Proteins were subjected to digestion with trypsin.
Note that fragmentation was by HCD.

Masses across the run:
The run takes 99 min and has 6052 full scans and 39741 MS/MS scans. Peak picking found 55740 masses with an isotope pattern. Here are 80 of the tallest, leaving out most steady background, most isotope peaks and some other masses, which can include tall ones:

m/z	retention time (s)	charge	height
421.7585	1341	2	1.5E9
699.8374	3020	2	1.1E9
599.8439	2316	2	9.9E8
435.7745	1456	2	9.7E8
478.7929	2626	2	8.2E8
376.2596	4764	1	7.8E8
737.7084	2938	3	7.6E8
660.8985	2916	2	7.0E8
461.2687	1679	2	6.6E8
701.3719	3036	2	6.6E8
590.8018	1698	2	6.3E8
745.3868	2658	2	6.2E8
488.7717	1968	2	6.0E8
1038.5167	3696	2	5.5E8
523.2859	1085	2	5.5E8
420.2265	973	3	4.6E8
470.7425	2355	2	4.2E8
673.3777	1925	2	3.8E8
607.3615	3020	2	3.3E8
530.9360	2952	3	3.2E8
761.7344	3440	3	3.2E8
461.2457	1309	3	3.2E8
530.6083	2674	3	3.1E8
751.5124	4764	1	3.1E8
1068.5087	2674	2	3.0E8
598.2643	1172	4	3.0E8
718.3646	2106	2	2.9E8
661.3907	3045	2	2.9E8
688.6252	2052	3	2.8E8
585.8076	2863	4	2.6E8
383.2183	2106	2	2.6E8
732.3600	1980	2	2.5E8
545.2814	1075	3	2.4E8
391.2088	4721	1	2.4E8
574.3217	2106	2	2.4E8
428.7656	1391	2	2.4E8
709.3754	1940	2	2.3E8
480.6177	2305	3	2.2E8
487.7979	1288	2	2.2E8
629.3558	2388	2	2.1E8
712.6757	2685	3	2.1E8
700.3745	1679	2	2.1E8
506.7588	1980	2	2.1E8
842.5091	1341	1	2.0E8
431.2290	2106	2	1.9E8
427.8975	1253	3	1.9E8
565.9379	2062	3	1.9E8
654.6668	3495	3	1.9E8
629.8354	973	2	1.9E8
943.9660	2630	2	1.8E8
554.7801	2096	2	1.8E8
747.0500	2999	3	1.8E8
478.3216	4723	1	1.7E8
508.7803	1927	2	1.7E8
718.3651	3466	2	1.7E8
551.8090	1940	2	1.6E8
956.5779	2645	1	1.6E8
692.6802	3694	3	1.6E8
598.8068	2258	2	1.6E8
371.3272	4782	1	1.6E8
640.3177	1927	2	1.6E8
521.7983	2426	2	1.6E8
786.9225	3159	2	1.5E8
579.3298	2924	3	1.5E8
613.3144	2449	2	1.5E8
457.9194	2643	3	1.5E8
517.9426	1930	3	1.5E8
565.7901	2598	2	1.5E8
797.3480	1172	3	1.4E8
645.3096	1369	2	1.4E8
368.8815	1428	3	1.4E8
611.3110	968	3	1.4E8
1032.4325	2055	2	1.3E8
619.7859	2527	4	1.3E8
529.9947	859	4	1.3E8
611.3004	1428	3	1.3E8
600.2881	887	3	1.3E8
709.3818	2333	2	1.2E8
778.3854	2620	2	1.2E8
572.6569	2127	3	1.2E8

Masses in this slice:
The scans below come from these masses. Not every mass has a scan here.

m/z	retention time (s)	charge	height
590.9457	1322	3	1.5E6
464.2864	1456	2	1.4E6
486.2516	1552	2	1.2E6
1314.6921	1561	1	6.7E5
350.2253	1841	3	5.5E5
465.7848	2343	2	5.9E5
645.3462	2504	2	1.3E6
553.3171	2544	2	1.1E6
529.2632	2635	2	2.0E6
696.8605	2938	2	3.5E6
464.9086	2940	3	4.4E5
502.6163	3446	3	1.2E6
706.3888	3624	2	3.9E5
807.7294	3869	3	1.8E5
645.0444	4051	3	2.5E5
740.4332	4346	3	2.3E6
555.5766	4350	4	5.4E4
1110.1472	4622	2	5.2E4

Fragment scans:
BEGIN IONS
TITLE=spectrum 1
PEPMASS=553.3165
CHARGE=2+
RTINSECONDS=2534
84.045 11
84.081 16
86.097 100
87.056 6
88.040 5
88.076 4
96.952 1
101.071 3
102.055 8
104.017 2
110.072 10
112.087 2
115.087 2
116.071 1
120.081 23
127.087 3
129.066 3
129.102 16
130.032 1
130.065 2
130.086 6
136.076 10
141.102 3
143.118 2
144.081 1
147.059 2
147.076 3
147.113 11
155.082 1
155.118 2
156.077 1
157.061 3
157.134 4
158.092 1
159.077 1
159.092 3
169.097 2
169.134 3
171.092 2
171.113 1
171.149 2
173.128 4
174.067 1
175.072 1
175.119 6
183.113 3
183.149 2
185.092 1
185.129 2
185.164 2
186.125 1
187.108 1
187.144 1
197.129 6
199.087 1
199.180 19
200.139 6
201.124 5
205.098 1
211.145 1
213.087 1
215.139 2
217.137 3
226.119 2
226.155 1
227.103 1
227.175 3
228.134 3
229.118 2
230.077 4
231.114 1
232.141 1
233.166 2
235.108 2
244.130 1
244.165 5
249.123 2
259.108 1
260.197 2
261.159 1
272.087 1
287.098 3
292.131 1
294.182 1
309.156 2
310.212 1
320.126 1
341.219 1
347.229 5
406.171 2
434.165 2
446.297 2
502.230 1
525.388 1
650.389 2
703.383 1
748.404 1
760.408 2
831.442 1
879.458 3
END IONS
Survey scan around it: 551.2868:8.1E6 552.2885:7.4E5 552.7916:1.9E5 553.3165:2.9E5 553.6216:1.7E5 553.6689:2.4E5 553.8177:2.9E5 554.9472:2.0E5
Fragment ions:
| m/z | ion |
|---|---|
| 147.113 | y1 +K |
| 260.197 | y2 +I |
| 347.229 | y3 +S |
| 446.297 | y4 +V |
| 650.389 | y6 +GF |
| 879.458 | y8 +ND |
| 227.175 | b2 +LL |
| 341.219 | b3 +N |
| 129.102 | y1-18 |
| 130.086 | y1-17 |
| 199.180 | a2 |
| 169.097 | VS-18 internal |
| 173.128 | SI-28 internal |
| 183.113 | SI-18 internal |
| 187.108 | VS internal |
| 200.139 | LN-28 internal |
| 201.124 | SI internal |
| 205.098 | GF internal |
| 228.134 | LN internal |
| 230.077 | ND internal |
| 287.098 | NDG internal |
| 320.126 | DGF internal |
| 434.165 | NDGF internal |
| 84.081 | K-17 immonium |
| 86.097 | L/I immonium |
| 87.056 | N immonium |
| 88.040 | D immonium |
| 120.081 | F immonium |
Leading candidate: LLNDGFVSIK
ID confidence: 99%
Also possible: none

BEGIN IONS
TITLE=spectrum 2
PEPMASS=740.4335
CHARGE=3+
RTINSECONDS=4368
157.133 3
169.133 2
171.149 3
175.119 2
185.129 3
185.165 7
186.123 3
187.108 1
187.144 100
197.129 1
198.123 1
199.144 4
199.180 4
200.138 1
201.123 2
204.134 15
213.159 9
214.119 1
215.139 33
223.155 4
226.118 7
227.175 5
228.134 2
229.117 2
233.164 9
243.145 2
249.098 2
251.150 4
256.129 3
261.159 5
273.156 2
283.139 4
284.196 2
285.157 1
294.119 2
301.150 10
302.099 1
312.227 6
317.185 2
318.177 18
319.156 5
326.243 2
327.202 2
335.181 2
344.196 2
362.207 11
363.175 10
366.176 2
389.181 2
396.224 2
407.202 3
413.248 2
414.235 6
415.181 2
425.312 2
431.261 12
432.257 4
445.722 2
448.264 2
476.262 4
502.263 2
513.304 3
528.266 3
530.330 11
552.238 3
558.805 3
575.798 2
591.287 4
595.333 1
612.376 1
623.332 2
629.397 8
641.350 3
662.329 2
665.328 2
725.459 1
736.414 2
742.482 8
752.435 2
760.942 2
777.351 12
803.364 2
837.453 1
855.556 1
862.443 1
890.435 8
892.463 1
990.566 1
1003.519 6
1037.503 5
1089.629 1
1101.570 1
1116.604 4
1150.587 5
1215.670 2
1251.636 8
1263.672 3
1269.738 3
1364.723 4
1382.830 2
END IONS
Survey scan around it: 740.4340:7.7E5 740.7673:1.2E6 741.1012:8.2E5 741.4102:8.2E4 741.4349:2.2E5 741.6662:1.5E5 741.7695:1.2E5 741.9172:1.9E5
Fragment ions:
| m/z | ion |
|---|---|
| 204.134 | y2 +GK |
| 318.177 | y3 +N |
| 431.261 | y4 +L |
| 530.330 | y5 +V |
| 629.397 | y6 +V |
| 742.482 | y7 +L |
| 1269.738 | y12 |
| 1382.830 | y13 +I |
| 215.139 | b2 +TI |
| 362.207 | b3 +F |
| 837.453 | b7 |
| 1251.636 | b11 |
| 1364.723 | b12 +L |
| 186.123 | y2-18 |
| 187.108 | y2-17 |
| 301.150 | y3-17 |
| 413.248 | y4-18 |
| 414.235 | y4-17 |
| 513.304 | y5-17 |
| 612.376 | y6-17 |
| 725.459 | y7-17 |
| 197.129 | b2-18 |
| 344.196 | b3-18 |
| 187.144 | a2 |
| 171.149 | VV-28 internal |
| 185.165 | LV-28 internal |
| 198.123 | PQ-28 internal |
| 199.144 | VV internal |
| 199.180 | LI-28 internal |
| 200.138 | LN-28 internal |
| 201.123 | ID-28 internal |
| 213.159 | LV internal |
| 223.155 | HI-28 internal |
| 226.118 | PQ internal |
| 227.175 | LI internal |
| 228.134 | LN internal |
| 229.117 | ID internal |
| 233.164 | IF-28 internal |
| 251.150 | HI internal |
| 261.159 | IF internal |
| 285.157 | LNG internal |
| 302.099 | DAD internal |
| 312.227 | LVV internal |
| 326.243 | ILV internal |
| 327.202 | VLN internal |
| 363.175 | PQH internal |
| 366.176 | HID internal |
| 415.181 | IDAD internal |
| 425.312 | ILVV internal |
| 476.262 | LPQH internal |
| 591.287 | PQHID internal |
| 662.329 | PQHIDA internal |
Leading candidate: TIFLPQHIDADLILVVLNGK
ID confidence: 99%
Also possible: none

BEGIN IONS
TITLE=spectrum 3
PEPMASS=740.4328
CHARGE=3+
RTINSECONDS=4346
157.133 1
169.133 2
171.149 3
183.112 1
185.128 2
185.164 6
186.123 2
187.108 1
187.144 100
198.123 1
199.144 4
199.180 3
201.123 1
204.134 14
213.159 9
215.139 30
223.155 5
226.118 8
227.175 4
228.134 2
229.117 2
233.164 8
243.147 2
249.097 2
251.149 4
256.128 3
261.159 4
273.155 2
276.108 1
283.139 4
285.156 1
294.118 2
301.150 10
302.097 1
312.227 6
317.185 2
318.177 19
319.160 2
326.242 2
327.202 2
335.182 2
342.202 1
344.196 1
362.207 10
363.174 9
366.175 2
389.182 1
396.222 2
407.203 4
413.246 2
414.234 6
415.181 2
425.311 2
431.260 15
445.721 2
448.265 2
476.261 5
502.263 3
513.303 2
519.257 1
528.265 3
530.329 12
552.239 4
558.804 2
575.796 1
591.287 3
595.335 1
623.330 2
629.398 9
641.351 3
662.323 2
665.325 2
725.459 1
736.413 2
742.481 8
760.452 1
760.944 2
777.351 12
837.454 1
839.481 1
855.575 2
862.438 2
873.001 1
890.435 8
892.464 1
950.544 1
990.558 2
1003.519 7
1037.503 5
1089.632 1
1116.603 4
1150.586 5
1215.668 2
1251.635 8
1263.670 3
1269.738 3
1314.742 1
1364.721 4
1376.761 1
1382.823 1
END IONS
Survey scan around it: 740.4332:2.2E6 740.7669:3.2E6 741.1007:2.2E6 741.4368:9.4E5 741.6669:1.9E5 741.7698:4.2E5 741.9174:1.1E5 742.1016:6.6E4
Same precursor as scan 2 and at about the same time. Recurring here: that scan's y2, y3, y4, y5, y6, y7, y12 and y13.
Fragment ions:
| m/z | ion |
|---|---|
| 204.134 | y2 +GK |
| 318.177 | y3 +N |
| 431.260 | y4 +L |
| 530.329 | y5 +V |
| 629.398 | y6 +V |
| 742.481 | y7 +L |
| 1269.738 | y12 |
| 1382.823 | y13 +I |
| 873.001 | y16^2+ +PQH |
| 215.139 | b2 +TI |
| 362.207 | b3 +F |
| 837.454 | b7 |
| 950.544 | b8 +I |
| 1251.635 | b11 +DAD |
| 1364.721 | b12 +L |
| 186.123 | y2-18 |
| 187.108 | y2-17 |
| 301.150 | y3-17 |
| 414.234 | y4-17 |
| 513.303 | y5-17 |
| 725.459 | y7-17 |
| 344.196 | b3-18 |
| 187.144 | a2 |
| 171.149 | VV-28 internal |
| 185.164 | LV-28 internal |
| 198.123 | PQ-28 internal |
| 199.144 | VV internal |
| 199.180 | LI-28 internal |
| 201.123 | ID-28 internal |
| 213.159 | LV internal |
| 223.155 | HI-28 internal |
| 226.118 | PQ internal |
| 227.175 | LI internal |
| 228.134 | LN internal |
| 229.117 | ID internal |
| 233.164 | IF-28 internal |
| 251.149 | HI internal |
| 261.159 | IF internal |
| 285.156 | LNG internal |
| 302.097 | DAD internal |
| 312.227 | LVV internal |
| 326.242 | ILV internal |
| 327.202 | VLN internal |
| 342.202 | DLI internal |
| 363.174 | PQH internal |
| 366.175 | HID internal |
| 415.181 | IDAD internal |
| 425.311 | ILVV internal |
| 476.261 | LPQH internal |
| 591.287 | PQHID internal |
| 662.323 | PQHIDA internal |
Leading candidate: TIFLPQHIDADLILVVLNGK
ID confidence: 99%
Also possible: none

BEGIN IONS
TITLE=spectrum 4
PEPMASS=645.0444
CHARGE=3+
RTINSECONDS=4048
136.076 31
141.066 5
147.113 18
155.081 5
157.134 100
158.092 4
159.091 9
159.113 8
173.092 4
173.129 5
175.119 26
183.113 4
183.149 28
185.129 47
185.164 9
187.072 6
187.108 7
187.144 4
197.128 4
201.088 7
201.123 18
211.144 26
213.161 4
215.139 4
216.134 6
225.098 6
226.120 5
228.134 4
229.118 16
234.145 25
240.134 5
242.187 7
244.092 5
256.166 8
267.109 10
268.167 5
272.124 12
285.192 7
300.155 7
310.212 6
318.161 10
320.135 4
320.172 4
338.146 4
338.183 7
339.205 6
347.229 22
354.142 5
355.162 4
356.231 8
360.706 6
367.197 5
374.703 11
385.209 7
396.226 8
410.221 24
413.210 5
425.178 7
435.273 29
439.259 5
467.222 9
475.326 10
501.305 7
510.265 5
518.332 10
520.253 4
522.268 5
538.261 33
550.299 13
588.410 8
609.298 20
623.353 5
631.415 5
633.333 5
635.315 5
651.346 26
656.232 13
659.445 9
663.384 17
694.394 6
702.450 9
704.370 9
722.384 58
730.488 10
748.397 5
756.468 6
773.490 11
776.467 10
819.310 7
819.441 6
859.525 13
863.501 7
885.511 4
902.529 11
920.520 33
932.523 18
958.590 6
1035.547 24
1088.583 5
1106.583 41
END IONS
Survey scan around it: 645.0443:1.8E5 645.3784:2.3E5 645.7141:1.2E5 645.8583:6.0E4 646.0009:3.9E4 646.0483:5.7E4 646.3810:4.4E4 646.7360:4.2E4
Fragment ions:
| m/z | ion |
|---|---|
| 147.113 | y1 +K |
| 234.145 | y2 +S |
| 347.229 | y3 +L |
| 518.332 | y4 +K[Carbamyl] |
| 631.415 | y5 +L |
| 702.450 | y6 +A |
| 773.490 | y7 +A |
| 902.529 | y8 +E |
| 501.305 | y9^2+ +V |
| 201.123 | b2 +LS |
| 338.183 | b3 +H |
| 467.222 | b4 +E |
| 538.261 | b5 +A |
| 651.346 | b6 +L |
| 722.384 | b7 +A |
| 819.441 | b8 +P |
| 410.221 | b8^2+ |
| 932.523 | b9 +L |
| 216.134 | y2-18 |
| 756.468 | y7-17 |
| 885.511 | y8-17 |
| 183.113 | b2-18 |
| 320.172 | b3-18 |
| 520.253 | b5-18 |
| 633.333 | b6-18 |
| 704.370 | b7-18 |
| 173.129 | a2 |
| 510.265 | a5 |
| 623.353 | a6 |
| 694.394 | a7 |
| 256.166 | ALA internal |
| 272.124 | EAA internal |
| 300.155 | VEA internal |
| 310.212 | PLV internal |
| 320.135 | HEA-18 internal |
| 338.146 | HEA internal |
| 354.142 | SHE internal |
| 356.231 | ALK[Carbamyl] internal |
| 385.209 | EALA internal |
| 425.178 | SHEA internal |
Leading candidate: LSHEALAPLVEAALK[Carbamyl]LSK
ID confidence: 90%
Also possible: none

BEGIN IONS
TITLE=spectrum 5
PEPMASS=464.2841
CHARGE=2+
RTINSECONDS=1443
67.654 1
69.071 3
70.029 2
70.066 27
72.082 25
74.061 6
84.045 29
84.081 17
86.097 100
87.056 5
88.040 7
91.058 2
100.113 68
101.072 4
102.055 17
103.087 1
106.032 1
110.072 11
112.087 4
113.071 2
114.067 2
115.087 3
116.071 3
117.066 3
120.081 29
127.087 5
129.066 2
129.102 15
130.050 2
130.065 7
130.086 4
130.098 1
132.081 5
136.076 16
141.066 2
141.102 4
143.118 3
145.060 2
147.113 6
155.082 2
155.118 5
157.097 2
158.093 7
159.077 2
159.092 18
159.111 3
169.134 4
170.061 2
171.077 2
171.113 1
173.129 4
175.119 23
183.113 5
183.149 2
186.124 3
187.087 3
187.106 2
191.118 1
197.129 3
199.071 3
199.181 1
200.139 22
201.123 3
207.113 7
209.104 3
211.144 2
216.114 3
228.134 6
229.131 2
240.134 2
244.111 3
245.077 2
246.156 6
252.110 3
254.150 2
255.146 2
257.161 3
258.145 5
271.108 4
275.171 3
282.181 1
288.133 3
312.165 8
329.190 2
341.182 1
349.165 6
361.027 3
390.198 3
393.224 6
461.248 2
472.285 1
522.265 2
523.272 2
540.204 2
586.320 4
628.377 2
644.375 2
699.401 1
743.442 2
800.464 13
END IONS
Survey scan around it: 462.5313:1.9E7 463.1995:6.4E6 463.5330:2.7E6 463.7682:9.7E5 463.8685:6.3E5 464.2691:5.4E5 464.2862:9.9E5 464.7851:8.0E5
Fragment ions: -
Leading candidate: no confident match

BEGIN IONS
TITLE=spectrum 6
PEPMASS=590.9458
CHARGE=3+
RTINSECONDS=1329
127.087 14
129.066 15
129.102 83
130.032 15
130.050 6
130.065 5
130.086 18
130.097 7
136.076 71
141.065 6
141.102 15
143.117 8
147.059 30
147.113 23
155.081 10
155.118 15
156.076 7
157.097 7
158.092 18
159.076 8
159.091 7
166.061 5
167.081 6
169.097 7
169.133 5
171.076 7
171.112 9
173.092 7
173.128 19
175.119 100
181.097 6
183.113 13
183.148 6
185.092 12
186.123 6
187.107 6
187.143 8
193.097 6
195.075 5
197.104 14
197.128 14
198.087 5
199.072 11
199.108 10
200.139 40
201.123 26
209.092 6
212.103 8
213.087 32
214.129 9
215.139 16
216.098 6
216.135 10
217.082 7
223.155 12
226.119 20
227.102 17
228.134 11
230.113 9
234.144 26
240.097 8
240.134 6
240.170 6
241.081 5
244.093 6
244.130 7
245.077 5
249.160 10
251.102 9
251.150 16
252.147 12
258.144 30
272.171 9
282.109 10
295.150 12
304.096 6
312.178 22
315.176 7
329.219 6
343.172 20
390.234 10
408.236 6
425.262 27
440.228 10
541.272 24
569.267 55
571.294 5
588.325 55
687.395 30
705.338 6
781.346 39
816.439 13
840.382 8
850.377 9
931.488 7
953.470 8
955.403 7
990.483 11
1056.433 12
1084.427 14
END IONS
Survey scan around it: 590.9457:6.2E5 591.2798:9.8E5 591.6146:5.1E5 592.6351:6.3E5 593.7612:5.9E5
Fragment ions:
| m/z | ion |
|---|---|
| 175.119 | y1 +R |
| 312.178 | y2 +H |
| 425.262 | y3 +L |
| 588.325 | y4 +Y |
| 687.395 | y5 +V |
| 816.439 | y6 +E |
| 990.483 | y7 +C[Propionamide] |
| 214.129 | b2 +GR |
| 343.172 | b3 +E |
| 440.228 | b4 +P |
| 569.267 | b5 +E |
| 781.346 | b7 +PD |
| 955.403 | b8 +C[Propionamide] |
| 1084.427 | b9 +E |
| 158.092 | y1-17 |
| 295.150 | y2-17 |
| 408.236 | y3-17 |
| 571.294 | y4-17 |
| 197.104 | b2-17 |
| 212.103 | b4-17^2+ |
| 315.176 | a3 |
| 541.272 | a5 |
| 136.076 | Y immonium |
Leading candidate: GREPEPDC[Propionamide]EVYLHR
ID confidence: 90%
Also possible: none

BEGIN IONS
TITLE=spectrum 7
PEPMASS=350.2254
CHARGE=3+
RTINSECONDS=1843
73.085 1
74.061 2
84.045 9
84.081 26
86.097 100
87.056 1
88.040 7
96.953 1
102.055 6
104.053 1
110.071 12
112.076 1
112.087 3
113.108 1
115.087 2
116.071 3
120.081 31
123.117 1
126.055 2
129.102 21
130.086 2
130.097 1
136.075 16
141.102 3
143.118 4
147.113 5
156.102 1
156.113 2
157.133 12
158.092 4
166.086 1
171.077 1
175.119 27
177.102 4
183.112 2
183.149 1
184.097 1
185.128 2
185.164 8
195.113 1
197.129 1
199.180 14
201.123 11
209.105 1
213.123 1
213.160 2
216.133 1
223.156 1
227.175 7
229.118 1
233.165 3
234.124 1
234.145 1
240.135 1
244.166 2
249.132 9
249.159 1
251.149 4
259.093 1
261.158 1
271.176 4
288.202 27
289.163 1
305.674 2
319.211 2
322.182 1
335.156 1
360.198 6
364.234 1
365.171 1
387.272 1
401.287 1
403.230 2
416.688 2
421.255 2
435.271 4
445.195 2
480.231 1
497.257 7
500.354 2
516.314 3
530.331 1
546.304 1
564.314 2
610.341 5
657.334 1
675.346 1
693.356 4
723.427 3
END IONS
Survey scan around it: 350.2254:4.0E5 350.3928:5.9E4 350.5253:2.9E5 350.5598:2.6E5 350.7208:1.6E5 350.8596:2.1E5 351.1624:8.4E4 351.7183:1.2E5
Fragment ions:
| m/z | ion |
|---|---|
| 175.119 | y1 +R |
| 289.163 | y2 +N |
| 360.198 | y3 +A |
| 497.257 | y4 +H |
| 249.132 | y4^2+ |
| 610.341 | y5 +L |
| 305.674 | y5^2+ |
| 723.427 | y6 +L |
| 213.160 | b2 +VL |
| 158.092 | y1-17 |
| 480.231 | y4-17 |
| 185.164 | a2 |
| 364.234 | LLH internal |
| 435.271 | LLHA internal |
| 86.097 | L/I immonium |
| 87.056 | N immonium |
| 110.071 | H immonium |
| 112.087 | R-17 immonium |
Leading candidate: VLLLLHANR
ID confidence: 99%
Also possible: none

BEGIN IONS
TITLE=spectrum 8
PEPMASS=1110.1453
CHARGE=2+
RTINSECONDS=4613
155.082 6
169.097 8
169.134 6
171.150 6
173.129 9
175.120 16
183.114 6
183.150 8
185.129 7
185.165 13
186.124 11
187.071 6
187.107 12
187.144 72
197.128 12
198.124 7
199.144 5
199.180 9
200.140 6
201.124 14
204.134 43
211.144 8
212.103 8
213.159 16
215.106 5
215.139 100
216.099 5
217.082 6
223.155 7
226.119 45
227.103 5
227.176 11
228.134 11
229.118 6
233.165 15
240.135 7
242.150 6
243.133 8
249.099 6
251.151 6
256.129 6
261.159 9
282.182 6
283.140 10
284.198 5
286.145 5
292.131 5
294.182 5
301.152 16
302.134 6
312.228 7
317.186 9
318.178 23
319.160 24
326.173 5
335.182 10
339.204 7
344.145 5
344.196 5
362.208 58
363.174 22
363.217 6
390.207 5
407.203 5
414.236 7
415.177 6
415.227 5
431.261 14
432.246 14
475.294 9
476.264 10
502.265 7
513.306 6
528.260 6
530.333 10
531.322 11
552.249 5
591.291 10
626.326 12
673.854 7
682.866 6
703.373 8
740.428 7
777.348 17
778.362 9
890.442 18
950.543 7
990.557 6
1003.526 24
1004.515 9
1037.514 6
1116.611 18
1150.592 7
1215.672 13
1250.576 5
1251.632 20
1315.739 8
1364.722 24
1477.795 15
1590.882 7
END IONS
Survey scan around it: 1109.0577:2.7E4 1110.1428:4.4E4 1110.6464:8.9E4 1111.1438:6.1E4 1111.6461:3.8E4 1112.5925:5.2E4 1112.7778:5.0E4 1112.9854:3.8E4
Same neutral mass as scan 3, at another charge, but 4 min later. Shared peaks include that scan's b3, b8, b11, b12, y2, y3, y4 and y5.
Fragment ions:
| m/z | ion |
|---|---|
| 204.134 | y2 +GK |
| 318.178 | y3 +N |
| 431.261 | y4 +L |
| 530.333 | y5 +V |
| 215.139 | b2 +TI |
| 362.208 | b3 +F |
| 475.294 | b4 +L |
| 950.543 | b8 |
| 1251.632 | b11 +DAD |
| 626.326 | b11^2+ |
| 1364.722 | b12 +L |
| 682.866 | b12^2+ |
| 1477.795 | b13 +I |
| 1590.882 | b14 +L |
| 186.124 | y2-18 |
| 187.107 | y2-17 |
| 301.152 | y3-17 |
| 414.236 | y4-17 |
| 513.306 | y5-17 |
| 197.128 | b2-18 |
| 344.196 | b3-18 |
| 673.854 | b12-18^2+ |
| 187.144 | a2 |
| 171.150 | VV-28 internal |
| 183.150 | LP-28 internal |
| 185.165 | LV-28 internal |
| 187.071 | DA internal |
| 198.124 | PQ-28 internal |
| 199.144 | VV internal |
| 199.180 | LI-28 internal |
| 200.140 | LN-28 internal |
| 201.124 | ID-28 internal |
| 211.144 | LP internal |
| 213.159 | LV internal |
| 223.155 | HI-28 internal |
| 226.119 | PQ internal |
| 227.176 | LI internal |
| 228.134 | LN internal |
| 229.118 | ID internal |
| 233.165 | IF-28 internal |
| 251.151 | HI internal |
| 261.159 | IF internal |
| 312.228 | LVV internal |
| 339.204 | LPQ internal |
| 476.264 | LPQH internal |
| 591.291 | PQHID internal |
Leading candidate: TIFLPQHIDADLILVVLNGK
ID confidence: 99%
Also possible: none

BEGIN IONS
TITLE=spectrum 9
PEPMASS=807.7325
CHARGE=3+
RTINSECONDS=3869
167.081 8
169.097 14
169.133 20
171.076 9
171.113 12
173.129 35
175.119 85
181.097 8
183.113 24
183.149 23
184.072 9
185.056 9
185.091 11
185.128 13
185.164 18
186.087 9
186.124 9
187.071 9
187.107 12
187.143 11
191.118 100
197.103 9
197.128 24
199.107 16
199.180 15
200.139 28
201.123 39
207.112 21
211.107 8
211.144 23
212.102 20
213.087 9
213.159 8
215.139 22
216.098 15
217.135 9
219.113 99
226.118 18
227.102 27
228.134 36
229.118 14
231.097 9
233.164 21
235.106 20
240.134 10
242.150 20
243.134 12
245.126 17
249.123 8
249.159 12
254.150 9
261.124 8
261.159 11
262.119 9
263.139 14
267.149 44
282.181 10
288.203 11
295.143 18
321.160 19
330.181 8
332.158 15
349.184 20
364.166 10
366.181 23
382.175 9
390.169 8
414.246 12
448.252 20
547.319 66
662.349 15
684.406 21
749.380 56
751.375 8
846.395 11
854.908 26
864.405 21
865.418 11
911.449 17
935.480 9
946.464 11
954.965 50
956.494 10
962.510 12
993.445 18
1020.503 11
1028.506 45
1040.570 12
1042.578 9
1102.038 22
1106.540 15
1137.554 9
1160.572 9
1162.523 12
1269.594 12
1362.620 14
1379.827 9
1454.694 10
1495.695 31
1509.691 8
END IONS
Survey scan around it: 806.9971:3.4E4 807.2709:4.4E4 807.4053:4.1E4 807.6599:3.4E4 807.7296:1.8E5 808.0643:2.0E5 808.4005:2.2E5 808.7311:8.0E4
Fragment ions:
| m/z | ion |
|---|---|
| 175.119 | y1 +R |
| 349.184 | y3 +SS |
| 448.252 | y4 +V |
| 547.319 | y5 +V |
| 662.349 | y6 +D |
| 749.380 | y7 +S |
| 864.405 | y8 +D |
| 993.445 | y9 +E |
| 1106.540 | y10 +L |
| 1269.594 | y11 +Y |
| 1495.695 | y13 +PE |
| 854.908 | y15^2+ +GR |
| 911.449 | y16^2+ +L |
| 954.965 | y17^2+ +S |
| 1028.506 | y18^2+ +F |
| 1102.038 | y19^2+ +F |
| 1137.554 | y20^2+ +A |
| 219.113 | b2 +FA |
| 366.181 | b3 +F |
| 245.126 | y2-17 |
| 332.158 | y3-17 |
| 846.395 | y8-18 |
| 946.464 | y17-17^2+ |
| 191.118 | a2 |
| 169.097 | VS-18 internal |
| 171.113 | LG internal |
| 173.129 | SL-28 internal |
| 183.113 | SL-18 internal |
| 187.107 | VS internal |
| 199.107 | PE-28 internal |
| 201.123 | SL internal |
| 207.112 | FS-28 internal |
| 215.139 | LE-28 internal |
| 227.102 | PE internal |
| 235.106 | FS internal |
| 243.134 | LE internal |
| 267.149 | FF-28 internal |
| 295.143 | FF internal |
| 364.166 | FFS-18 internal |
| 382.175 | FFS internal |
| 390.169 | PEY internal |
| 414.246 | SLGR internal |
Leading candidate: FAFFSLGRPEYLEDSDVVSSR
ID confidence: 99%
Also possible: none

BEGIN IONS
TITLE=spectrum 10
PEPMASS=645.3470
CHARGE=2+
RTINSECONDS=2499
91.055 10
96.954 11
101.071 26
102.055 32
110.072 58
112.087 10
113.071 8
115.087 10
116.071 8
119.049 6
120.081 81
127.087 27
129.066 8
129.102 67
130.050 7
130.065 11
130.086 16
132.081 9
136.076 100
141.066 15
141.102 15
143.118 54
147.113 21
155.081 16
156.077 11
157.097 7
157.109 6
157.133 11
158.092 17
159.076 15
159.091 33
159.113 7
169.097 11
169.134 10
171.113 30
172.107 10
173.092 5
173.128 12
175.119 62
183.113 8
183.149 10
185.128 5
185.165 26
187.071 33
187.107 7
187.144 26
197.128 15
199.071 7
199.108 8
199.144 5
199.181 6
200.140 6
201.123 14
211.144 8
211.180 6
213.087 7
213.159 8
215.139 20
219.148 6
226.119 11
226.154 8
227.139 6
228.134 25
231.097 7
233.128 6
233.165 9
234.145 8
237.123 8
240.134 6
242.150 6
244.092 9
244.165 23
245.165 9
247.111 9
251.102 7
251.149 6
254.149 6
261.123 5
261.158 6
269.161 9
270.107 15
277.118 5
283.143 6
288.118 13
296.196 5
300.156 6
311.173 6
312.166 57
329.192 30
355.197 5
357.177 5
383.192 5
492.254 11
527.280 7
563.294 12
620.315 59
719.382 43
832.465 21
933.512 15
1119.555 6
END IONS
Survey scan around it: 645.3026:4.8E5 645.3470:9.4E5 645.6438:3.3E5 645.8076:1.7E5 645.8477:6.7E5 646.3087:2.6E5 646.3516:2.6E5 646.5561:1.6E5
Fragment ions:
| m/z | ion |
|---|---|
| 175.119 | y1 +R |
| 329.192 | y3 +PG |
| 492.254 | y4 +Y |
| 563.294 | y5 +A |
| 620.315 | y6 +G |
| 719.382 | y7 +V |
| 832.465 | y8 +L |
| 933.512 | y9 +T |
| 171.113 | b2 +GL |
| 228.134 | b3 +G |
| 357.177 | b4 +E |
| 157.109 | y1-18 |
| 158.092 | y1-17 |
| 312.166 | y3-17 |
| 143.118 | a2 |
| 200.140 | a3 |
| 270.107 | GET-18 internal |
| 288.118 | GET internal |
| 300.156 | LGE internal |
| 102.055 | E immonium |
| 112.087 | R-17 immonium |
| 136.076 | Y immonium |
Leading candidate: GLGETLVGAYPGR
ID confidence: 99%
Also possible: none

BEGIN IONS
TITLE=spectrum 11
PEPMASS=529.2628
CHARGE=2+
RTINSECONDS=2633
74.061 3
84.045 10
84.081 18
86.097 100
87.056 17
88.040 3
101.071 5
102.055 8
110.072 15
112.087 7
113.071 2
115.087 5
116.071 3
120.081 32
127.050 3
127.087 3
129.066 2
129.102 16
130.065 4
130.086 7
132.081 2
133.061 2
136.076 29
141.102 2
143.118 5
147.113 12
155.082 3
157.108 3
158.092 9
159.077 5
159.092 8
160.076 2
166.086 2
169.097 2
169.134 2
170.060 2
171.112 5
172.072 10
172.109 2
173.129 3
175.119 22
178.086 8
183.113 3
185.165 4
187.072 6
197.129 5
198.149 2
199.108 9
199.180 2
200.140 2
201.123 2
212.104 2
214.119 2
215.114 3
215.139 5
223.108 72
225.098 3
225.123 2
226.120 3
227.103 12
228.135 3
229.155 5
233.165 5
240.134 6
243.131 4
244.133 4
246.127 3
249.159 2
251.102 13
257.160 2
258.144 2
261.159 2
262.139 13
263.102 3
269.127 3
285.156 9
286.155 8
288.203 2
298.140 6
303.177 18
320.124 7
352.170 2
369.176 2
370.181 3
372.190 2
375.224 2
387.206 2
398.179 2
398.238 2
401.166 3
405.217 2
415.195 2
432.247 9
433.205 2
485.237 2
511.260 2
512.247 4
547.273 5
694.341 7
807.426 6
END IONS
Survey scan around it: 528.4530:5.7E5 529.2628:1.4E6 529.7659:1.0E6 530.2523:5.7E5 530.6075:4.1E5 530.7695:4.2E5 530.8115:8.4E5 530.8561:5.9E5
Fragment ions:
| m/z | ion |
|---|---|
| 147.113 | y1 +K |
| 262.139 | y2 +D |
| 375.224 | y3 +L |
| 432.247 | y4 +G |
| 547.273 | y5 +D |
| 694.341 | y6 +F |
| 807.426 | y7 +L |
| 251.102 | b2 +SY |
| 511.260 | b4 +LF |
| 129.102 | y1-18 |
| 130.086 | y1-17 |
| 223.108 | a2 |
| 143.118 | GL-28 internal |
| 171.112 | GL internal |
| 233.165 | LF-28 internal |
| 261.159 | LF internal |
| 263.102 | FD internal |
| 320.124 | FDG internal |
| 401.166 | DGLD internal |
| 84.081 | K-17 immonium |
| 86.097 | L/I immonium |
| 88.040 | D immonium |
| 120.081 | F immonium |
| 136.076 | Y immonium |
Leading candidate: SYLFDGLDK
ID confidence: 95%
Also possible: none

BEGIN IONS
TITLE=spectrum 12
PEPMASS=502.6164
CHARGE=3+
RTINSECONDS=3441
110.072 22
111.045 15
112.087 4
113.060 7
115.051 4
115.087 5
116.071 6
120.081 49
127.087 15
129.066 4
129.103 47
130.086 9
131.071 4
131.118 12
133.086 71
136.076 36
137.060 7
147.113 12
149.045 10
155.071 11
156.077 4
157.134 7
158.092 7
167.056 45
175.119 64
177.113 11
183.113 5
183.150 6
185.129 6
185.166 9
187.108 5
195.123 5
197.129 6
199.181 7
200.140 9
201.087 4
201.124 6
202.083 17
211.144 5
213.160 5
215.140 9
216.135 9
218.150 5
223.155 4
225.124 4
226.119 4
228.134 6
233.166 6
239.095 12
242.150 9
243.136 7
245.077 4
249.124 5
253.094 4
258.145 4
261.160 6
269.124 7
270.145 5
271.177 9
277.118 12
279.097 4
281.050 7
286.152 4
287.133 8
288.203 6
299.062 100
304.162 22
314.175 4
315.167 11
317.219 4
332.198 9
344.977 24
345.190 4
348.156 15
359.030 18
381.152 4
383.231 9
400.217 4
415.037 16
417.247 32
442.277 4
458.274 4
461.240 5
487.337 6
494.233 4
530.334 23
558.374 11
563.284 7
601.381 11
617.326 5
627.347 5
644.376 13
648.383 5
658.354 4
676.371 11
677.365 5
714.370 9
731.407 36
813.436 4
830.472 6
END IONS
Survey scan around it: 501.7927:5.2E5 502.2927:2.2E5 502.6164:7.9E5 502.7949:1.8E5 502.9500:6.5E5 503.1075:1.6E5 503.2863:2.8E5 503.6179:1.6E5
Fragment ions:
| m/z | ion |
|---|---|
| 175.119 | y1 +R |
| 304.162 | y2 +E |
| 417.247 | y3 +I |
| 530.334 | y4 +L |
| 644.376 | y5 +N |
| 731.407 | y6 +S |
| 830.472 | y7 +V |
| 216.135 | b2 +SK |
| 563.284 | b5 +FEA |
| 676.371 | b6 +L |
| 158.092 | y1-17 |
| 286.152 | y2-18 |
| 287.133 | y2-17 |
| 400.217 | y3-17 |
| 627.347 | y5-17 |
| 314.175 | y5-17^2+ |
| 345.190 | b3-18 |
| 658.354 | b6-18 |
| 315.167 | SNL internal |
| 348.156 | FEA internal |
| 461.240 | FEAL internal |
| 112.087 | R-17 immonium |
| 120.081 | F immonium |
Leading candidate: SKFEALVSNLIER
ID confidence: 99%
Also possible: none

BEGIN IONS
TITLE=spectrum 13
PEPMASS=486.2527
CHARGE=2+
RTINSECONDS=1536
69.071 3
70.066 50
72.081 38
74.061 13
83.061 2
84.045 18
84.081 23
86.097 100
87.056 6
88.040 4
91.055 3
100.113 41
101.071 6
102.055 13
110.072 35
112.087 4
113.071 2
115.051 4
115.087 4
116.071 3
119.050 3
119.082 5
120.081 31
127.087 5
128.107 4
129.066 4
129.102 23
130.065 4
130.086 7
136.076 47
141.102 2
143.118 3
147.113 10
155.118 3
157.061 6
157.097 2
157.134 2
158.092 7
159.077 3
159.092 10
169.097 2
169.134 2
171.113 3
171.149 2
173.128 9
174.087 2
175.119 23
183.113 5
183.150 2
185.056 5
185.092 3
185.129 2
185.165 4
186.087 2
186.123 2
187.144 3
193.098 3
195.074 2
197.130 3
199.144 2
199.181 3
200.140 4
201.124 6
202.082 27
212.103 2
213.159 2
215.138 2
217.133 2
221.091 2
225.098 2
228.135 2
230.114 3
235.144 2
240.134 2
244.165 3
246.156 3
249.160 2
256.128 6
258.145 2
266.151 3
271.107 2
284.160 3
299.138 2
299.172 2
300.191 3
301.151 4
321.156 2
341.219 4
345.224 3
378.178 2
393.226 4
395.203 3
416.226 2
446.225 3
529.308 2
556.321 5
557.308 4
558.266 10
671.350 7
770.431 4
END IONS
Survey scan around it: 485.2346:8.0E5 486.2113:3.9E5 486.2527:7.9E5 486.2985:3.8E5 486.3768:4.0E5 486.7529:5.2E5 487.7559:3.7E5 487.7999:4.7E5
Fragment ions:
| m/z | ion |
|---|---|
| 175.119 | y1 +R |
| 395.203 | y3 +GY |
| 558.266 | y4 +Y |
| 671.350 | y5 +L |
| 202.082 | b2 +SN |
| 301.151 | b3 +V |
| 158.092 | y1-17 |
| 321.156 | y2-17 |
| 378.178 | y3-17 |
| 185.056 | b2-17 |
| 174.087 | a2 |
| 72.081 | V immonium |
| 86.097 | L/I immonium |
| 87.056 | N immonium |
| 112.087 | R-17 immonium |
| 136.076 | Y immonium |
Leading candidate: SNVLYGYR
ID confidence: 95%
Also possible: none

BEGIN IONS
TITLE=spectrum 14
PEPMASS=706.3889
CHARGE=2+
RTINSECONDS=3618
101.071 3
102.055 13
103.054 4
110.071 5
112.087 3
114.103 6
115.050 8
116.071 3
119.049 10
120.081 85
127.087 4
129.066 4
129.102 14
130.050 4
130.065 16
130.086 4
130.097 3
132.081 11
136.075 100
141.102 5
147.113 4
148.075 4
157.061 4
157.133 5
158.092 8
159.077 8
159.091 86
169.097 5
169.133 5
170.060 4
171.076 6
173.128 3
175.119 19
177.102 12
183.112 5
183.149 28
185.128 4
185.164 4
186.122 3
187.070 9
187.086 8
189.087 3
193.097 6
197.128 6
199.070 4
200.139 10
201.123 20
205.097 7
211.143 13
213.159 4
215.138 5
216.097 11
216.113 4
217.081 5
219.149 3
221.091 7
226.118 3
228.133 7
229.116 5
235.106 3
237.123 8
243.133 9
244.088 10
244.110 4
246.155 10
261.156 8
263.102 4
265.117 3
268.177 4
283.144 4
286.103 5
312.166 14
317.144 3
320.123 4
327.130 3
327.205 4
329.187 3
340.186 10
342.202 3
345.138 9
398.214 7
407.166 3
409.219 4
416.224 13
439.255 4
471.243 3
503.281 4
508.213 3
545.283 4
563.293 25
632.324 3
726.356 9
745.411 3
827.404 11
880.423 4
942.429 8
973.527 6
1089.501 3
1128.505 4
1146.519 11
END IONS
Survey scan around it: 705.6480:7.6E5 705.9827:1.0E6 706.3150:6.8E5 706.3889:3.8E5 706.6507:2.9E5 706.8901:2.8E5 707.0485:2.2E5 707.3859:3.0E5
Fragment ions:
| m/z | ion |
|---|---|
| 147.113 | y1 +K |
| 261.156 | y2 +N |
| 503.281 | y4 +LE |
| 632.324 | y5 +E |
| 745.411 | y6 +L |
| 973.527 | y8 +EV |
| 229.116 | b2 +DI |
| 439.255 | b4 +PI |
| 129.102 | y1-18 |
| 130.086 | y1-17 |
| 201.123 | a2 |
| 102.055 | E immonium |
Leading candidate: DIPIEVLELENK
ID confidence: 90%
Also possible: none

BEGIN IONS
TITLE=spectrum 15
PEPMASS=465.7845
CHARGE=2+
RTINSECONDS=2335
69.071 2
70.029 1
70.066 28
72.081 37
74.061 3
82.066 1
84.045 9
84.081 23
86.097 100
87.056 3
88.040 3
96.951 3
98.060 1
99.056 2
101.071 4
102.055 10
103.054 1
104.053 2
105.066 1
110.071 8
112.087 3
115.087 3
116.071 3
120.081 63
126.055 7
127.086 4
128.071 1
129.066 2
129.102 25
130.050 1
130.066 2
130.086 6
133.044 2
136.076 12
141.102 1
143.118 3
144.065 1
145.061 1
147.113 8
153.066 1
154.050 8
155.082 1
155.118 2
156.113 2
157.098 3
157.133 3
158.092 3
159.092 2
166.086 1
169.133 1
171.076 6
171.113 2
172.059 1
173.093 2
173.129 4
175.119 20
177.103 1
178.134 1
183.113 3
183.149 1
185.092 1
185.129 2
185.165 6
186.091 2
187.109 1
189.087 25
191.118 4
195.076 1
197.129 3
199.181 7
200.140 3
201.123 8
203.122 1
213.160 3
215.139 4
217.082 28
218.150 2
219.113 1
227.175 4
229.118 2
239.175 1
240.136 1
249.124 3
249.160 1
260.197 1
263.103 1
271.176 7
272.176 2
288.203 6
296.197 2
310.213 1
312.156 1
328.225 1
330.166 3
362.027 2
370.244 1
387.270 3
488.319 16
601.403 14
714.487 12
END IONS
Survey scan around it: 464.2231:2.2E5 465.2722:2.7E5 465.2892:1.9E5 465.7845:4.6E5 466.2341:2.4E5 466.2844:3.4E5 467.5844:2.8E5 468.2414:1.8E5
Fragment ions:
| m/z | ion |
|---|---|
| 175.119 | y1 +R |
| 288.203 | y2 +L |
| 387.270 | y3 +V |
| 488.319 | y4 +T |
| 601.403 | y5 +L |
| 714.487 | y6 +L |
| 217.082 | b2 +SE |
| 330.166 | b3 +L |
| 158.092 | y1-17 |
| 271.176 | y2-17 |
| 370.244 | y3-17 |
| 312.156 | b3-18 |
| 189.087 | a2 |
| 173.129 | TV-28 internal |
| 183.113 | TV-18 internal |
| 185.165 | VL-28 internal |
| 197.129 | LT-18 internal |
| 199.181 | LL-28 internal |
| 201.123 | TV internal |
| 213.160 | VL internal |
| 215.139 | LT internal |
| 227.175 | LL internal |
| 310.213 | LLT-18 internal |
| 328.225 | LLT internal |
| 72.081 | V immonium |
| 74.061 | T immonium |
| 84.045 | E-18 immonium |
| 86.097 | L/I immonium |
| 102.055 | E immonium |
| 112.087 | R-17 immonium |
Leading candidate: SELLTVLR
ID confidence: 99%
Also possible: none

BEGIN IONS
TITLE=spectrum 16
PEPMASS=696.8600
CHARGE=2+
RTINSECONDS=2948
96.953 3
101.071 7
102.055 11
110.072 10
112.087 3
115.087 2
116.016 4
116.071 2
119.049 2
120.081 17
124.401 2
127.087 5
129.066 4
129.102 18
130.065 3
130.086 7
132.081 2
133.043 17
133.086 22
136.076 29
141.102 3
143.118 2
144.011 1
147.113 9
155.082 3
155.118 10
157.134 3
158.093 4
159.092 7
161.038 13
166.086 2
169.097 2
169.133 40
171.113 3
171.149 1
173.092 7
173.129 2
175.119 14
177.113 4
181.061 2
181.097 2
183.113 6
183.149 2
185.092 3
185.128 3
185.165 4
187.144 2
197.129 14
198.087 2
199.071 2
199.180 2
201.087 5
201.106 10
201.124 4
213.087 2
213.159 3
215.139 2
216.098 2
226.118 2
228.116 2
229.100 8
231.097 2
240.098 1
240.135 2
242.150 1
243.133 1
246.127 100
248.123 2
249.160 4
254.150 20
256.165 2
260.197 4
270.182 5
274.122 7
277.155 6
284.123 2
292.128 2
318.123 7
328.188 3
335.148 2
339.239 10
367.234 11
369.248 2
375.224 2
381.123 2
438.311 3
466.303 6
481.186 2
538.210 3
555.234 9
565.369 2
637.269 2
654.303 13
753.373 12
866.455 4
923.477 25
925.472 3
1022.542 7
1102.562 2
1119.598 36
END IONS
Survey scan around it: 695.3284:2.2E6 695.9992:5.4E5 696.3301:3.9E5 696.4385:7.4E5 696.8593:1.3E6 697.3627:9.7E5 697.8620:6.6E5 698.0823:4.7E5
Fragment ions:
| m/z | ion |
|---|---|
| 175.119 | y1 +R |
| 335.148 | y2 +C[Carbamidomethyl] |
| 555.234 | y4 +GY |
| 654.303 | y5 +V |
| 753.373 | y6 +V |
| 866.455 | y7 +L |
| 923.477 | y8 +G |
| 1022.542 | y9 +V |
| 1119.598 | y10 +P |
| 274.122 | b2 +C[Carbamidomethyl]I |
| 158.093 | y1-17 |
| 318.123 | y2-17 |
| 481.186 | y3-17 |
| 538.210 | y4-17 |
| 1102.562 | y10-17 |
| 133.043 | a1 |
| 246.127 | a2 |
| 143.118 | GL-28 internal |
| 169.133 | PV-28 internal |
| 171.113 | GL internal |
| 185.165 | LV-28 internal |
| 197.129 | PV internal |
| 213.159 | LV internal |
| 254.150 | PVG internal |
| 256.165 | VVG internal |
| 270.182 | VGL internal |
| 367.234 | IPVG internal |
| 369.248 | VGLV internal |
| 381.123 | GYC[Carbamidomethyl] internal |
| 466.303 | PVGLV internal |
| 565.369 | PVGLVV internal |
| 112.087 | R-17 immonium |
| 136.076 | Y immonium |
Leading candidate: C[Carbamidomethyl]IPVGLVVGYC[Carbamidomethyl]R
ID confidence: 99%
Also possible: none

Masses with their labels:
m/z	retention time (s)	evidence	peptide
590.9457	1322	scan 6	GREPEPDC[Propionamide]EVYLHR
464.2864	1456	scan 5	not assigned
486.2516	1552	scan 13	SNVLYGYR
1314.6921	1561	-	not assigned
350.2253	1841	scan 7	VLLLLHANR
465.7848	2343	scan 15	SELLTVLR
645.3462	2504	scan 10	GLGETLVGAYPGR
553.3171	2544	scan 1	LLNDGFVSIK
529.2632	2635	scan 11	SYLFDGLDK
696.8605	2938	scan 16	C[Carbamidomethyl]IPVGLVVGYC[Carbamidomethyl]R
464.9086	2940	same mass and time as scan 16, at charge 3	C[Carbamidomethyl]IPVGLVVGYC[Carbamidomethyl]R
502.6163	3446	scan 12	SKFEALVSNLIER
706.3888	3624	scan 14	DIPIEVLELENK
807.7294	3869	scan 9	FAFFSLGRPEYLEDSDVVSSR
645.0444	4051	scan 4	LSHEALAPLVEAALK[Carbamyl]LSK
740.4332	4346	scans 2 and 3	TIFLPQHIDADLILVVLNGK
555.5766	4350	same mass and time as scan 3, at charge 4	TIFLPQHIDADLILVVLNGK
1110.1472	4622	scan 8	TIFLPQHIDADLILVVLNGK